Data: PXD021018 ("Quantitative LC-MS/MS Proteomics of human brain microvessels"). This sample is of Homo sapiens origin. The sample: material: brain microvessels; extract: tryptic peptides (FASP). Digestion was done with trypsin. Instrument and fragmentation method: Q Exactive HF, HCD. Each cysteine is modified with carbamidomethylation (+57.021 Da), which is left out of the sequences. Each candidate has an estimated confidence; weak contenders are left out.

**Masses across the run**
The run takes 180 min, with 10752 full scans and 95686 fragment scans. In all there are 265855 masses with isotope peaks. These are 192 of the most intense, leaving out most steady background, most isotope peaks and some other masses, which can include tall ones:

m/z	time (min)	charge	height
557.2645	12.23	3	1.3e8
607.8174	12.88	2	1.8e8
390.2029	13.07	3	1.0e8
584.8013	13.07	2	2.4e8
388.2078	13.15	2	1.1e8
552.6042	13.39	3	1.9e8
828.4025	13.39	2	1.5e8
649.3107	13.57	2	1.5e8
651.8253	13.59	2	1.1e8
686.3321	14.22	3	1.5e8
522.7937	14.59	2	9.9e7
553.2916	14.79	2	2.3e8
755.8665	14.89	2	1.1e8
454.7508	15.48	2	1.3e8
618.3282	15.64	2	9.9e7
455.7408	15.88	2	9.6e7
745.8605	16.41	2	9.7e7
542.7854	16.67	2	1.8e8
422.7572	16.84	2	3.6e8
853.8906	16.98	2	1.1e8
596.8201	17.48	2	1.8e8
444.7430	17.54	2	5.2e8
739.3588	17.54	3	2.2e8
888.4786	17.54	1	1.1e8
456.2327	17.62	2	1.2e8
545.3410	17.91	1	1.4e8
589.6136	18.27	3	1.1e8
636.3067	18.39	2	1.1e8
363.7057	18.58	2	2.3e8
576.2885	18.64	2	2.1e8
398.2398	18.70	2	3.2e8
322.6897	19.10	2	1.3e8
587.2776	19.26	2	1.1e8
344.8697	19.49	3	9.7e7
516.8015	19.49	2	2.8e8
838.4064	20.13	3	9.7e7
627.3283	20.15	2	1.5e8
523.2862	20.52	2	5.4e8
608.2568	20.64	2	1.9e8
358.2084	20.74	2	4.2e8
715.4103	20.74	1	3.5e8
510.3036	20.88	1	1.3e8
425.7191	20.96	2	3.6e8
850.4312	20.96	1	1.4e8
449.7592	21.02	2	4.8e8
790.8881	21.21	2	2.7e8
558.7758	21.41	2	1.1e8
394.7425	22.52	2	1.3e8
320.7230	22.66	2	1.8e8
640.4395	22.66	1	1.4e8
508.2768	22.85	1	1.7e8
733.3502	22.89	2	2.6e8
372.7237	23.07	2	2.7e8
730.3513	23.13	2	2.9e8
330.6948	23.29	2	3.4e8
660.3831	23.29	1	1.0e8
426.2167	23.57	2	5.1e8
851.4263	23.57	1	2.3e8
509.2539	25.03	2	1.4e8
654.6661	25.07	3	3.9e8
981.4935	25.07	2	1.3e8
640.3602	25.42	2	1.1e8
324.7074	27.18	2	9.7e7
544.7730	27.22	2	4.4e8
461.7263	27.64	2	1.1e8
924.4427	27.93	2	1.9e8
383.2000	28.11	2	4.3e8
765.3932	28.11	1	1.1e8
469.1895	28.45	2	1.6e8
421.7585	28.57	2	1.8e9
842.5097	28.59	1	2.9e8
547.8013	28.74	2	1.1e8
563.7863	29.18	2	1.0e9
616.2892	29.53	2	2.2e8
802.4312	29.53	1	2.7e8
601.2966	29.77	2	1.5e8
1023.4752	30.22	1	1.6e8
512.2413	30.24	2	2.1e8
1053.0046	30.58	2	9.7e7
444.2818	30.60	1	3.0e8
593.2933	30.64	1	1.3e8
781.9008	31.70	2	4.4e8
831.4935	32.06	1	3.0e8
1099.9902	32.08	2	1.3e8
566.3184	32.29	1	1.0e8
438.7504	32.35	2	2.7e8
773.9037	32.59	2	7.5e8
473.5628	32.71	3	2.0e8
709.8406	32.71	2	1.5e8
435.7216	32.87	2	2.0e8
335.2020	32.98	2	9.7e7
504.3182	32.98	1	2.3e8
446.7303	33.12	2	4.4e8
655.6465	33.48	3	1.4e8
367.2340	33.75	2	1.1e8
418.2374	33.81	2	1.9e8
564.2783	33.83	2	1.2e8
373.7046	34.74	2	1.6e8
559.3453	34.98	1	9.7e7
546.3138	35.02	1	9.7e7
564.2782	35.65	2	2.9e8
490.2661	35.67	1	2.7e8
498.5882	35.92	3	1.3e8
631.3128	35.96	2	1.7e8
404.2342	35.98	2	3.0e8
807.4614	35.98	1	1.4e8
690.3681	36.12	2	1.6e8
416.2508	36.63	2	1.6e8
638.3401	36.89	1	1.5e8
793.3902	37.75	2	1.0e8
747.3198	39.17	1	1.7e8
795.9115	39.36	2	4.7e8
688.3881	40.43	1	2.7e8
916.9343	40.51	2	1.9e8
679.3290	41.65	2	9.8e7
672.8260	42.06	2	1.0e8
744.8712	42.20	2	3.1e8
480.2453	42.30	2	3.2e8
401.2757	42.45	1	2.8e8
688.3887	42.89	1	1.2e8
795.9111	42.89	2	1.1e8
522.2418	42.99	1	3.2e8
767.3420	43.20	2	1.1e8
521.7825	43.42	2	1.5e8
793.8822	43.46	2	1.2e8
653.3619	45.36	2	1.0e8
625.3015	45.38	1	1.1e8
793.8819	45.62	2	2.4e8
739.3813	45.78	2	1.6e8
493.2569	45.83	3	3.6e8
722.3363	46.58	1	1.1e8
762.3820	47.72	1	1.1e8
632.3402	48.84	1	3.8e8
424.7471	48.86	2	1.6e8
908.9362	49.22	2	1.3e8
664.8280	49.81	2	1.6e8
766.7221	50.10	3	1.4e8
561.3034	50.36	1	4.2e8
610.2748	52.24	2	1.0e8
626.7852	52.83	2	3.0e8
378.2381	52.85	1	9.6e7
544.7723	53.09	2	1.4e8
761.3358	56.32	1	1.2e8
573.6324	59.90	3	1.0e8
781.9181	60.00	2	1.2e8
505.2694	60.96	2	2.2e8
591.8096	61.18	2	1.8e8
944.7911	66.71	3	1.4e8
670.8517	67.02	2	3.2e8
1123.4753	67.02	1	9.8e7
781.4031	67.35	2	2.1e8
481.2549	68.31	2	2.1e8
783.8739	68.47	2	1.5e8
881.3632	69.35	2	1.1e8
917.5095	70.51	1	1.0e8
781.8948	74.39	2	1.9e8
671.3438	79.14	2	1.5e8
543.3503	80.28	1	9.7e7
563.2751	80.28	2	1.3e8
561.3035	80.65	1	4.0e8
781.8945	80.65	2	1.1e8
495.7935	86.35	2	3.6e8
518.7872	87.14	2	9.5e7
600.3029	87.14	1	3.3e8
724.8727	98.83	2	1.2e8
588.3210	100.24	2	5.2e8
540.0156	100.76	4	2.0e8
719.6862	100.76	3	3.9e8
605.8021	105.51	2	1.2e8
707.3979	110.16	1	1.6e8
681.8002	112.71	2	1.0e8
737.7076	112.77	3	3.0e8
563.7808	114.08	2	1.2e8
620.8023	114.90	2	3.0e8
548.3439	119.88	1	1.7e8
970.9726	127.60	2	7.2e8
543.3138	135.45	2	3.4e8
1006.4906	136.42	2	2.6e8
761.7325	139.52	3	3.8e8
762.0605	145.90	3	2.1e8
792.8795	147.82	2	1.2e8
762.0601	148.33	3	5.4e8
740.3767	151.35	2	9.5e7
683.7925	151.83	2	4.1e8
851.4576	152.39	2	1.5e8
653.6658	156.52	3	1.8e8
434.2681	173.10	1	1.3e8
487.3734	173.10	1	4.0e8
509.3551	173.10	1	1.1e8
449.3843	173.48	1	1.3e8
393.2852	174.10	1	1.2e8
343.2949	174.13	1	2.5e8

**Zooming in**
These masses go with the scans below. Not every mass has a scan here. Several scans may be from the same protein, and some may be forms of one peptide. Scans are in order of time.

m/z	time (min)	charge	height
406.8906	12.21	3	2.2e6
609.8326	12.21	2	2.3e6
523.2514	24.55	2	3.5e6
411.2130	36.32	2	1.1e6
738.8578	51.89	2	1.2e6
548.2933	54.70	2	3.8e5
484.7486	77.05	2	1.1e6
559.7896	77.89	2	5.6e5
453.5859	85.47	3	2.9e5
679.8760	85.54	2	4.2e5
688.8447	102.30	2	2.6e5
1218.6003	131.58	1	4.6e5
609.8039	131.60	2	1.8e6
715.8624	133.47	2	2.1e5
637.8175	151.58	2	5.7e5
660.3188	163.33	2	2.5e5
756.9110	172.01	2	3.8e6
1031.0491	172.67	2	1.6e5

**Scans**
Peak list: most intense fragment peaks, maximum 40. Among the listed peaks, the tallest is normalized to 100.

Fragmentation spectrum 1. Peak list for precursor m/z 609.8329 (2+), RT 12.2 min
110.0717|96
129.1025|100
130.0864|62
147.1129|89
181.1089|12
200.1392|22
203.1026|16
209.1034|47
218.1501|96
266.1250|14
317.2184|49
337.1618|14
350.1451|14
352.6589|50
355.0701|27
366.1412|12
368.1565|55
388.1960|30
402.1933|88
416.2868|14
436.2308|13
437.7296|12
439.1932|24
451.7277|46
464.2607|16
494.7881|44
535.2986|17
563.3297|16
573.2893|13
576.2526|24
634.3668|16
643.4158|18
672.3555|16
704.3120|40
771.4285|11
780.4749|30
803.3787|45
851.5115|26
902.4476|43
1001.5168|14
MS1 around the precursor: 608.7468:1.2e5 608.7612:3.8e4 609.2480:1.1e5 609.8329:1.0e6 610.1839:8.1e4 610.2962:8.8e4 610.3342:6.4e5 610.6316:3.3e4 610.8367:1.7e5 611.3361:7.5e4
Labelled peaks: 147.1129 is y(1); 218.1501 is y(2); 317.2184 is y(3); 416.2868 is y(4); 643.4158 is y(6); 780.4749 is y(7); 851.5115 is y(8); 494.7881 is y(9)²⁺; 368.1565 is b(3); 439.1932 is b(4); 576.2526 is b(5); 704.3120 is b(6); 352.6589 is b(6)²⁺; 803.3787 is b(7); 402.1933 is b(7)²⁺; 902.4476 is b(8); 451.7277 is b(8)²⁺; 1001.5168 is b(9); 129.1025 is y(1)-H2O; 130.0864 is y(1)-NH3; 200.1392 is y(2)-H2O; 350.1451 is b(3)-H2O; 203.1026 is a(2); 181.1089 is int(HA-CO); 209.1034 is int(HA); 266.1250 is int(HQ); 337.1618 is int(AHQ); 436.2308 is int(AHQV); 464.2607 is int(HQVV); 110.0717 is Imm-H
Interpretation: TEHAHQVVVAK (near certain)

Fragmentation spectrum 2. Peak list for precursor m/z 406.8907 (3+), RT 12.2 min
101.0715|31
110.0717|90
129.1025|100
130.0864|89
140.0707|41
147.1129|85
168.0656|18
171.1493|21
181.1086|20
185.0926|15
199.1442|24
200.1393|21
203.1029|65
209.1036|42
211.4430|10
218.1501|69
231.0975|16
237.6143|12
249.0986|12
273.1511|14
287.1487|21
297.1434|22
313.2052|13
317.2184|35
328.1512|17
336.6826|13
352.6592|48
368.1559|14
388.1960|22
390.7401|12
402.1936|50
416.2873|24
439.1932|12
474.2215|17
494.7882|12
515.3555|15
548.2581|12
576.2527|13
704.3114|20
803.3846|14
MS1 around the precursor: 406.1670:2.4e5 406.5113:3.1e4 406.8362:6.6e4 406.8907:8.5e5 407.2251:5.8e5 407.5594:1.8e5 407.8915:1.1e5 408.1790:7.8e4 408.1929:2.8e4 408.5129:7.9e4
The same neutral mass as scan 1, in a different charge state and at about the same time. The peaks in common include scan 1's b(6)²⁺, b(7), b(7)²⁺, y(1), y(2), y(3), y(4) and y(9)²⁺.
Labelled peaks: 147.1129 is y(1); 218.1501 is y(2); 317.2184 is y(3); 416.2873 is y(4); 515.3555 is y(5); 390.7401 is y(7)²⁺; 494.7882 is y(9)²⁺; 231.0975 is b(2); 368.1559 is b(3); 439.1932 is b(4); 576.2527 is b(5); 704.3114 is b(6); 352.6592 is b(6)²⁺; 803.3846 is b(7); 402.1936 is b(7)²⁺; 129.1025 is y(1)-H2O; 130.0864 is y(1)-NH3; 200.1393 is y(2)-H2O; 203.1029 is a(2); 548.2581 is a(5); 171.1493 is int(VV-CO); 181.1086 is int(HA-CO); 199.1442 is int(VV); 209.1036 is int(HA); 474.2215 is int(HAHQ); 101.0715 is Imm-Q; 110.0717 is Imm-H
Interpretation: TEHAHQVVVAK (near certain)

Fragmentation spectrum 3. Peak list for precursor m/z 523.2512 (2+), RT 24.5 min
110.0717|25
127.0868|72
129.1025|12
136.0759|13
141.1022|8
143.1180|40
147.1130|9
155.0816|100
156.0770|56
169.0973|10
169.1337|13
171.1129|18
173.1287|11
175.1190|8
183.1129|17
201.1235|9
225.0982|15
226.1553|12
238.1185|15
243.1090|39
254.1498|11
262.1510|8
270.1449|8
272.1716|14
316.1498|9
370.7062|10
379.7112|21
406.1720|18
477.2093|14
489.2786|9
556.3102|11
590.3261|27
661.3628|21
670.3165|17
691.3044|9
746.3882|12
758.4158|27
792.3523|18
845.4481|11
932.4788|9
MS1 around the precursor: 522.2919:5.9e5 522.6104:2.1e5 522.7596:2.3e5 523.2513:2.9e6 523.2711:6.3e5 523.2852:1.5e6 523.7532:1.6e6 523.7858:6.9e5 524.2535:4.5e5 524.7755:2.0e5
Labelled peaks: 156.0770 is y(1); 243.1090 is y(2); 406.1720 is y(3); 477.2093 is y(4); 691.3044 is y(6); 792.3523 is y(7); 155.0816 is b(2); 254.1498 is b(3); 225.0982 is y(2)-H2O; 127.0868 is a(2); 226.1553 is a(3); 143.1180 is int(VA-CO); 171.1129 is int(VA); 173.1287 is int(VT-CO); 183.1129 is int(VT-H2O); 201.1235 is int(VT); 316.1498 is int(VTD); 110.0717 is Imm-H; 136.0759 is Imm-Y
Interpretation: GPVTDVAYSH (near certain)

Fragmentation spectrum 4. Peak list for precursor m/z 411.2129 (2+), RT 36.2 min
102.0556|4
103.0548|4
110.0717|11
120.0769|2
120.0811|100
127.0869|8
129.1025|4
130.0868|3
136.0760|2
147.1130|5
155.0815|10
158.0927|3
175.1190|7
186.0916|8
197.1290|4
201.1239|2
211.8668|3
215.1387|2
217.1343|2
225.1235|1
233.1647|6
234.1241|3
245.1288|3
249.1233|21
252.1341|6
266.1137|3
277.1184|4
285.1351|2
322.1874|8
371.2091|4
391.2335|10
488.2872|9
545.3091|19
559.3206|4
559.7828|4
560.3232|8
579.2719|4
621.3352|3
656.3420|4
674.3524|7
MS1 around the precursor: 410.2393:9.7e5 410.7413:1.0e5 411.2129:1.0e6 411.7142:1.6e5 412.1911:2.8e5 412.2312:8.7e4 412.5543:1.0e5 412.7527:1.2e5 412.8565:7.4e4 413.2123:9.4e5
Labelled peaks: 147.1130 is y(1); 391.2335 is y(3); 488.2872 is y(4); 545.3091 is y(5); 674.3524 is y(6); 277.1184 is b(2); 129.1025 is y(1)-H2O; 130.0868 is y(1)-NH3; 656.3420 is y(6)-H2O; 249.1233 is a(2); 127.0869 is int(GP-CO); 155.0815 is int(GP); 217.1343 is int(PF-CO); 245.1288 is int(PF); 252.1341 is int(GPP); 102.0556 is Imm-E; 120.0811 is Imm-F
Interpretation: FEGPPFK (near certain)

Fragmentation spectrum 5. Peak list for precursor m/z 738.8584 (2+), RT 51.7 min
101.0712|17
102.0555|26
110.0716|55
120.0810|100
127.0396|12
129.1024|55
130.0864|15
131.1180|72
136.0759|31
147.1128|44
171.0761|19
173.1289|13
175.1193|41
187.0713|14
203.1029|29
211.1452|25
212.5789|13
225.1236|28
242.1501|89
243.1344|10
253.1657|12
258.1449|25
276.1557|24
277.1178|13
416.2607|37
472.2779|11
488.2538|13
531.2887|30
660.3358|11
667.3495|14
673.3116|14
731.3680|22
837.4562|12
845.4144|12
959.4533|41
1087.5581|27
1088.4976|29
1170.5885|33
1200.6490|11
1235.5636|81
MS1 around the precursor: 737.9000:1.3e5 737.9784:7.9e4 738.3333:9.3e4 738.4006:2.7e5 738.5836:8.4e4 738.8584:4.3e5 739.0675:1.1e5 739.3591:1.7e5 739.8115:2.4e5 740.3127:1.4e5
Labelled peaks: 175.1193 is y(1); 416.2607 is y(3); 531.2887 is y(4); 660.3358 is y(5); 731.3680 is y(6); 845.4144 is y(7); 959.4533 is y(8); 1088.4976 is y(9); 1235.5636 is y(10); 242.1501 is b(2); 673.3116 is y(11)-H2O²⁺; 225.1236 is b(2)-NH3; 277.1178 is int(FE); 101.0712 is Imm-Q; 102.0555 is Imm-E; 120.0810 is Imm-F
Interpretation: LQFENNAEDLQR (near certain)

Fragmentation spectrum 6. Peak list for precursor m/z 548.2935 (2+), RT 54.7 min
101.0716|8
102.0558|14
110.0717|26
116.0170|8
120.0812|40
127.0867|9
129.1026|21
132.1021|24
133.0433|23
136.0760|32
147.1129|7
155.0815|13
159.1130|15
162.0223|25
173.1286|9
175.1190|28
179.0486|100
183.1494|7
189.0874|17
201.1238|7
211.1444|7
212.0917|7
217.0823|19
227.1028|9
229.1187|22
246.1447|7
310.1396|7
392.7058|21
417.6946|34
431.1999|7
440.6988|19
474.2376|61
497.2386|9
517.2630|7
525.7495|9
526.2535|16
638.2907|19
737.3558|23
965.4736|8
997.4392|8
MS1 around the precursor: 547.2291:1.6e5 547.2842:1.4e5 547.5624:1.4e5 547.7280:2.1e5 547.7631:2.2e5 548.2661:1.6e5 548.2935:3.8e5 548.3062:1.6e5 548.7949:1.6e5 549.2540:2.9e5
Labelled peaks: 132.1021 is y(1); 246.1447 is y(2); 217.0823 is b(2); 638.2907 is b(6); 737.3558 is b(7); 229.1187 is y(2)-NH3; 474.2376 is b(9)-NH3²⁺; 189.0874 is a(2); 101.0716 is Imm-Q; 102.0558 is Imm-E; 110.0717 is Imm-H
Interpretation: SEQVHGVINL (near certain)

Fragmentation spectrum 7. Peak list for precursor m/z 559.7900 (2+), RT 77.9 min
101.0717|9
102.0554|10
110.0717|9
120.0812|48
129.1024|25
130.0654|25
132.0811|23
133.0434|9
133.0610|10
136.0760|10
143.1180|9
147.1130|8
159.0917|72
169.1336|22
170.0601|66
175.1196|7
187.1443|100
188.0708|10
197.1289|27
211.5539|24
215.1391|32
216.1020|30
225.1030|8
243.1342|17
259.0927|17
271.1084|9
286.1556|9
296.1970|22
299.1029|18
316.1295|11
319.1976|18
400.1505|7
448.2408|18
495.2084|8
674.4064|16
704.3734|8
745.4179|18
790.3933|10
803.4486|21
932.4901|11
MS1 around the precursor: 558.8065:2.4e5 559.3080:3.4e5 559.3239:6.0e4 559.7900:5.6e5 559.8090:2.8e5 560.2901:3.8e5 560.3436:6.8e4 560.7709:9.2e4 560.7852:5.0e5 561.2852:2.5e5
Labelled peaks: 147.1130 is y(1); 319.1976 is y(3); 448.2408 is y(4); 674.4064 is y(6); 803.4486 is y(7); 932.4901 is y(8); 316.1295 is b(2); 129.1024 is y(1)-H2O; 102.0554 is Imm-E; 159.0917 is Imm-W
Interpretation: WEELLEATK (near certain)

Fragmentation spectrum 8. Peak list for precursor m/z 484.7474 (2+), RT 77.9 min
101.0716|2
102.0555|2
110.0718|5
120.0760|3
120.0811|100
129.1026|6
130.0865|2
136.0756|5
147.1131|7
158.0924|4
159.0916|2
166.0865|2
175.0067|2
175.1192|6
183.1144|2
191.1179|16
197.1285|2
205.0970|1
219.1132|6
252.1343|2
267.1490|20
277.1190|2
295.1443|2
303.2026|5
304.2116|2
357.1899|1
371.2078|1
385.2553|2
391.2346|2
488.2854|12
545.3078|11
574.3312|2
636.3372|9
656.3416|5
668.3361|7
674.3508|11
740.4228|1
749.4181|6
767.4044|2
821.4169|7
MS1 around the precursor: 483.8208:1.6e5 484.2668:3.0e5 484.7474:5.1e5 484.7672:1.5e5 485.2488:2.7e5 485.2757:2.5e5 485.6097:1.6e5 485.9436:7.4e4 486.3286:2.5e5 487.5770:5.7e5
Against scan 4, the neutral mass is about 147.07 Da heavier. The peaks in common include that scan's y(1), y(3), y(4), y(5) and y(6).
Labelled peaks: 147.1131 is y(1); 391.2346 is y(3); 488.2854 is y(4); 545.3078 is y(5); 674.3508 is y(6); 821.4169 is y(7); 295.1443 is b(2); 129.1026 is y(1)-H2O; 130.0865 is y(1)-NH3; 656.3416 is y(6)-H2O; 267.1490 is a(2); 252.1343 is int(GPP); 277.1190 is int(FE); 102.0555 is Imm-E; 120.0811 is Imm-F
Interpretation: FFEGPPFK (near certain)

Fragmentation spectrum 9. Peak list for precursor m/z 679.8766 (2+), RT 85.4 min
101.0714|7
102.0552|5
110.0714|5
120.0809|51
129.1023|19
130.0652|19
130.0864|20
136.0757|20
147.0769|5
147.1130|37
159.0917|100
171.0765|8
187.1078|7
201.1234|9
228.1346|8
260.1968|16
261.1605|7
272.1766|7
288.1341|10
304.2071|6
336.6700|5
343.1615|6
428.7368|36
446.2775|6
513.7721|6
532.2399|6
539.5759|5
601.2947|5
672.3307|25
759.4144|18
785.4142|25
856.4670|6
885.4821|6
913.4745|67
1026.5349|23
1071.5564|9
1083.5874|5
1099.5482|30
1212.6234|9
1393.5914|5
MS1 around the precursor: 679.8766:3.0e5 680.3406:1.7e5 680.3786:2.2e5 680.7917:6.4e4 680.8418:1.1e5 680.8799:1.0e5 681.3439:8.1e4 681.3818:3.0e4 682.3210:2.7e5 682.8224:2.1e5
Labelled peaks: 147.1130 is y(1); 260.1968 is y(2); 446.2775 is y(3); 601.2947 is b(5); 672.3307 is b(6); 336.6700 is b(6)²⁺; 785.4142 is b(7); 913.4745 is b(8); 1099.5482 is b(9); 129.1023 is y(1)-H2O; 130.0864 is y(1)-NH3; 885.4821 is a(8); 1071.5564 is a(9); 201.1234 is int(VT); 101.0714 is Imm-Q; 102.0552 is Imm-E; 159.0917 is Imm-W
Interpretation: RDVTEAIQWIK (near certain)

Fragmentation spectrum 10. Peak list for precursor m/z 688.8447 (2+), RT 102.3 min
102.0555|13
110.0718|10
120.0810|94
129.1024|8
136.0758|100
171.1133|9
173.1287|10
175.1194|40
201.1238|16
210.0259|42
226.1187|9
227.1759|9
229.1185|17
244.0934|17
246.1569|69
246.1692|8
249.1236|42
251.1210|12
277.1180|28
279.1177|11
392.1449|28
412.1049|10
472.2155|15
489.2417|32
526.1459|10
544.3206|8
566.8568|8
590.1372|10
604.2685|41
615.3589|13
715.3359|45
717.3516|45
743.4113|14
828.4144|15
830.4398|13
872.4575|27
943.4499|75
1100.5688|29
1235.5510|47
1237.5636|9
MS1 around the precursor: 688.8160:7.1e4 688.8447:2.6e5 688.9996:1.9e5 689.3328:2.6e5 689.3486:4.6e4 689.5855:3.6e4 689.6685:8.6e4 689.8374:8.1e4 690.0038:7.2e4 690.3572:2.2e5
Labelled peaks: 175.1194 is y(1); 544.3206 is y(4); 615.3589 is y(5); 743.4113 is y(6); 872.4575 is y(7); 1100.5688 is y(9); 277.1180 is b(2); 392.1449 is b(3); 249.1236 is a(2); 102.0555 is Imm-E; 120.0810 is Imm-F
Interpretation: FEDLEQALQQR (near certain)

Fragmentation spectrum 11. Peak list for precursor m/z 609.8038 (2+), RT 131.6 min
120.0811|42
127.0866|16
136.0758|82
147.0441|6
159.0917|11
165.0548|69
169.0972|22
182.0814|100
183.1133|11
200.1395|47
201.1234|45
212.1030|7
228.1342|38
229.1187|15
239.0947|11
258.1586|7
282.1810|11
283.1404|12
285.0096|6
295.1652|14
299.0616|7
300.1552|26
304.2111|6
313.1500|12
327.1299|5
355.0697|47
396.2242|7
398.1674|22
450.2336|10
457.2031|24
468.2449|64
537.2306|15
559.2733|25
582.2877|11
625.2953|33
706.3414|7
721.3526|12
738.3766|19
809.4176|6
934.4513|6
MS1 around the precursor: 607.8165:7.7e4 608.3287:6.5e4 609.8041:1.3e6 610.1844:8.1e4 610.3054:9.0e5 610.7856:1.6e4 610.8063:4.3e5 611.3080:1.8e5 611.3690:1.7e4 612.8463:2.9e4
Labelled peaks: 182.0814 is y(1); 295.1652 is y(2); 228.1342 is b(2); 457.2031 is b(4); 625.2953 is b(6); 738.3766 is b(7); 809.4176 is b(8); 537.2306 is b(5)-NH3; 721.3526 is b(7)-NH3; 200.1395 is a(2); 169.0972 is int(PA); 201.1234 is int(ID-CO); 212.1030 is int(NP); 229.1187 is int(ID); 282.1810 is int(PAL); 283.1404 is int(NPA); 300.1552 is int(LAD); 327.1299 is int(DNP); 396.2242 is int(NPAL); 398.1674 is int(DNPA); 468.2449 is int(PALAD); 136.0758 is Imm-Y
Interpretation: NIDNPALADIY (near certain)

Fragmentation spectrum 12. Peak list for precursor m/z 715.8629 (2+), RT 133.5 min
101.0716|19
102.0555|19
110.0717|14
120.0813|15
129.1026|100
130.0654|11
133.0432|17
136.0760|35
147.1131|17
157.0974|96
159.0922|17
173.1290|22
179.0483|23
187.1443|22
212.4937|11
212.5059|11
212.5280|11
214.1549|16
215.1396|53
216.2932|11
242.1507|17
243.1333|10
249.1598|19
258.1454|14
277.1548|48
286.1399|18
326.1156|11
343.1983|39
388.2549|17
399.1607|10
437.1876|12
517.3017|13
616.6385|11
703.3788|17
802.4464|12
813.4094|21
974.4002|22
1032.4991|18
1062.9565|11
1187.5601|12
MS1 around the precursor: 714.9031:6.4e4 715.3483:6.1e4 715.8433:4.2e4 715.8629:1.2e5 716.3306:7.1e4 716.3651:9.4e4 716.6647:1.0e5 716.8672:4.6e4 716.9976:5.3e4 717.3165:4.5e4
Labelled peaks: 147.1131 is y(1); 388.2549 is y(3); 517.3017 is y(4); 703.3788 is y(5); 802.4464 is y(6); 1032.4991 is y(8); 157.0974 is b(2); 286.1399 is b(3); 129.1026 is a(2); 258.1454 is a(3); 101.0716 is Imm-Q; 102.0555 is Imm-E; 159.0922 is Imm-W
Interpretation: GVELDDVWELQK (near certain)

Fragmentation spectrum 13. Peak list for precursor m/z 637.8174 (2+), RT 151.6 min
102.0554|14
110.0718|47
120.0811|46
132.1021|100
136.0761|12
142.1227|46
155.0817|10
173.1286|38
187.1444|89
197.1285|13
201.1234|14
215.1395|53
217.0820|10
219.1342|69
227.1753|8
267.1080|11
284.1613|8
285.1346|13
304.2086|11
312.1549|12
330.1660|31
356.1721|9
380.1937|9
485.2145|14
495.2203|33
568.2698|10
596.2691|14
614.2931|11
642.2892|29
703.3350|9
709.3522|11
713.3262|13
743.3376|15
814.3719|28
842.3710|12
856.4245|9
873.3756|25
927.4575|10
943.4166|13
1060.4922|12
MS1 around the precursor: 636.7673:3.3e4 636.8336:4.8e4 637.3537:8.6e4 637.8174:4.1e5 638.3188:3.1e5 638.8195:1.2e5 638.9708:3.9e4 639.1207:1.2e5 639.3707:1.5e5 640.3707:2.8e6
Labelled peaks: 132.1021 is y(1); 219.1342 is y(2); 703.3350 is y(6); 1060.4922 is y(9); 215.1395 is b(2); 330.1660 is b(3); 709.3522 is b(6); 856.4245 is b(7); 927.4575 is b(8); 201.1234 is y(2)-H2O; 814.3719 is y(7)-H2O; 197.1285 is b(2)-H2O; 312.1549 is b(3)-H2O; 187.1444 is a(2); 217.0820 is int(TD); 267.1080 is int(EH); 285.1346 is int(HF); 356.1721 is int(HFA); 380.1937 is int(LEH); 485.2145 is int(EHFA); 495.2203 is int(DLEH); 102.0554 is Imm-E; 110.0718 is Imm-H; 120.0811 is Imm-F
Interpretation: ITDLEHFAESL (near certain)

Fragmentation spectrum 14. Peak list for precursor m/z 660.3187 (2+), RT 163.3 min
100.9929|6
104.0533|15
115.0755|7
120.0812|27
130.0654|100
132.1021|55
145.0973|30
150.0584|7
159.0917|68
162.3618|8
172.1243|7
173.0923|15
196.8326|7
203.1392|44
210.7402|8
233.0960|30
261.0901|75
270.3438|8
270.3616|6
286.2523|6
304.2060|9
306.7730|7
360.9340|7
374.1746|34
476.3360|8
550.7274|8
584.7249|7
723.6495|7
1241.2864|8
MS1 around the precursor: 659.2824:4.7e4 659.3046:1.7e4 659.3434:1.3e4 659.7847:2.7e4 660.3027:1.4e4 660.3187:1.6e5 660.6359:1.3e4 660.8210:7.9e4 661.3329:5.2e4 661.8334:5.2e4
Labelled peaks: 132.1021 is y(1); 203.1392 is y(2); 261.0901 is b(2); 374.1746 is b(3); 233.0960 is a(2); 145.0973 is int(TA-CO); 173.0923 is int(TA); 104.0533 is Imm-M; 159.0917 is Imm-W
Interpretation: MEILDNNWTAL (likely)

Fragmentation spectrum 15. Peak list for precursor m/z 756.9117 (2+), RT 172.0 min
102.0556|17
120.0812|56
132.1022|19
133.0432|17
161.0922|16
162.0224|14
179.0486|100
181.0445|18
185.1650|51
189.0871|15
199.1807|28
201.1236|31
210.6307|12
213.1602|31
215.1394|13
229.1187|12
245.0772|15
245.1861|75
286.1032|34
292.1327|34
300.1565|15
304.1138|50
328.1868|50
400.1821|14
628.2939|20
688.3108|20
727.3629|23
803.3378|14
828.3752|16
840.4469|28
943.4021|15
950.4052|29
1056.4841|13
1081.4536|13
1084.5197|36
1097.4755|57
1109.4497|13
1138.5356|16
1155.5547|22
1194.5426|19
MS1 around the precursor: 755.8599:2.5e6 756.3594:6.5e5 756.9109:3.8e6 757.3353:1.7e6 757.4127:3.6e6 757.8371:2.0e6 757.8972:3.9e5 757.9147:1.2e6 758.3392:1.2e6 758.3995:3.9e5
Labelled peaks: 132.1022 is y(1); 245.1861 is y(2); 213.1602 is b(2); 328.1868 is b(3); 727.3629 is b(7); 840.4469 is b(8); 1084.5197 is b(10); 1155.5547 is b(11); 1138.5356 is b(11)-NH3; 185.1650 is a(2); 300.1565 is int(DAL); 400.1821 is int(LGDN); 102.0556 is Imm-E
Interpretation: IVDLGDNLEDALIL (near certain)

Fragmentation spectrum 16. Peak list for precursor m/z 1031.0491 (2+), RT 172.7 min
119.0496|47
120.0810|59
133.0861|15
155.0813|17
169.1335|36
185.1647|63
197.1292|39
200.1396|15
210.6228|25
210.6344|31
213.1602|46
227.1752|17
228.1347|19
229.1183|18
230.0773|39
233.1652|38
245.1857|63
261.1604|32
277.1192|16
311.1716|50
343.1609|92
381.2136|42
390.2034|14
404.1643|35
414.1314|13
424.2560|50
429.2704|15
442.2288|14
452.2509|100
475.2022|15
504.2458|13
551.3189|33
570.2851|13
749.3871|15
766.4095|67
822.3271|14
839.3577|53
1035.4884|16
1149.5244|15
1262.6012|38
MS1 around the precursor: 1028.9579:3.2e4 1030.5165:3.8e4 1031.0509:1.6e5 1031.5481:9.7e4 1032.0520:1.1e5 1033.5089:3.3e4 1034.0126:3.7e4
Labelled peaks: 245.1857 is y(2); 261.1604 is b(2); 390.2034 is b(3); 504.2458 is b(4); 839.3577 is b(7); 1035.4884 is b(9); 1149.5244 is b(10); 1262.6012 is b(11); 227.1752 is y(2)-H2O; 822.3271 is b(7)-NH3; 233.1652 is a(2); 311.1716 is int(PVN); 343.1609 is int(LND); 424.2560 is int(PVNL); 442.2288 is int(NDIV); 120.0810 is Imm-F
Interpretation: IFENGYDPVNLLNDIVIL (very likely)

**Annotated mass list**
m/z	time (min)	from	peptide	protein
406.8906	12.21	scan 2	TEHAHQVVVAK	WDR1
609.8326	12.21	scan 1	TEHAHQVVVAK	WDR1
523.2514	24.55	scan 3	GPVTDVAYSH	WDR1
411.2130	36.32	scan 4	FEGPPFK	WDR1
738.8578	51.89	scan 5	LQFENNAEDLQR	SPTA1
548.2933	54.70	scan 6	SEQVHGVINL	SPTA1
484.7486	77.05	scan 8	FFEGPPFK	WDR1
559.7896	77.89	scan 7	WEELLEATK	SPTA1
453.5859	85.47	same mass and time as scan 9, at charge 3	RDVTEAIQWIK	SPTA1
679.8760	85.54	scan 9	RDVTEAIQWIK	SPTA1
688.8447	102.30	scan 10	FEDLEQALQQR	TRIM3
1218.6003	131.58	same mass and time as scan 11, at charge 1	NIDNPALADIY	WDR1
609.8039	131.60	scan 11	NIDNPALADIY	WDR1
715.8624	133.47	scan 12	GVELDDVWELQK	SPTA1
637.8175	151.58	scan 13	ITDLEHFAESL	SPTA1
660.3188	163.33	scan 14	MEILDNNWTAL (uncertain)	SPTA1, if the peptide is right
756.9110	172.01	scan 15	IVDLGDNLEDALIL	SPTA1
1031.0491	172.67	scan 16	IFENGYDPVNLLNDIVIL	ELANE

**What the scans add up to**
- Scans 1, 2, 3, 4, 8 and 11: 5 peptides of WD repeat-containing protein 1 (WDR1, O75083). These scans cover residues 44-65, 173-180 and 490-499 of its 606 residues.
- Scans 5, 6, 7, 9, 12, 13 and 15: 7 peptides of Spectrin alpha chain, erythrocytic 1 (SPTA1, P02549). These scans cover residues 271-281, 669-677, 690-701, 1107-1118, 1450-1460, 1552-1561 and 2216-2229 of its 2419 residues. Scan 14 may belong here too.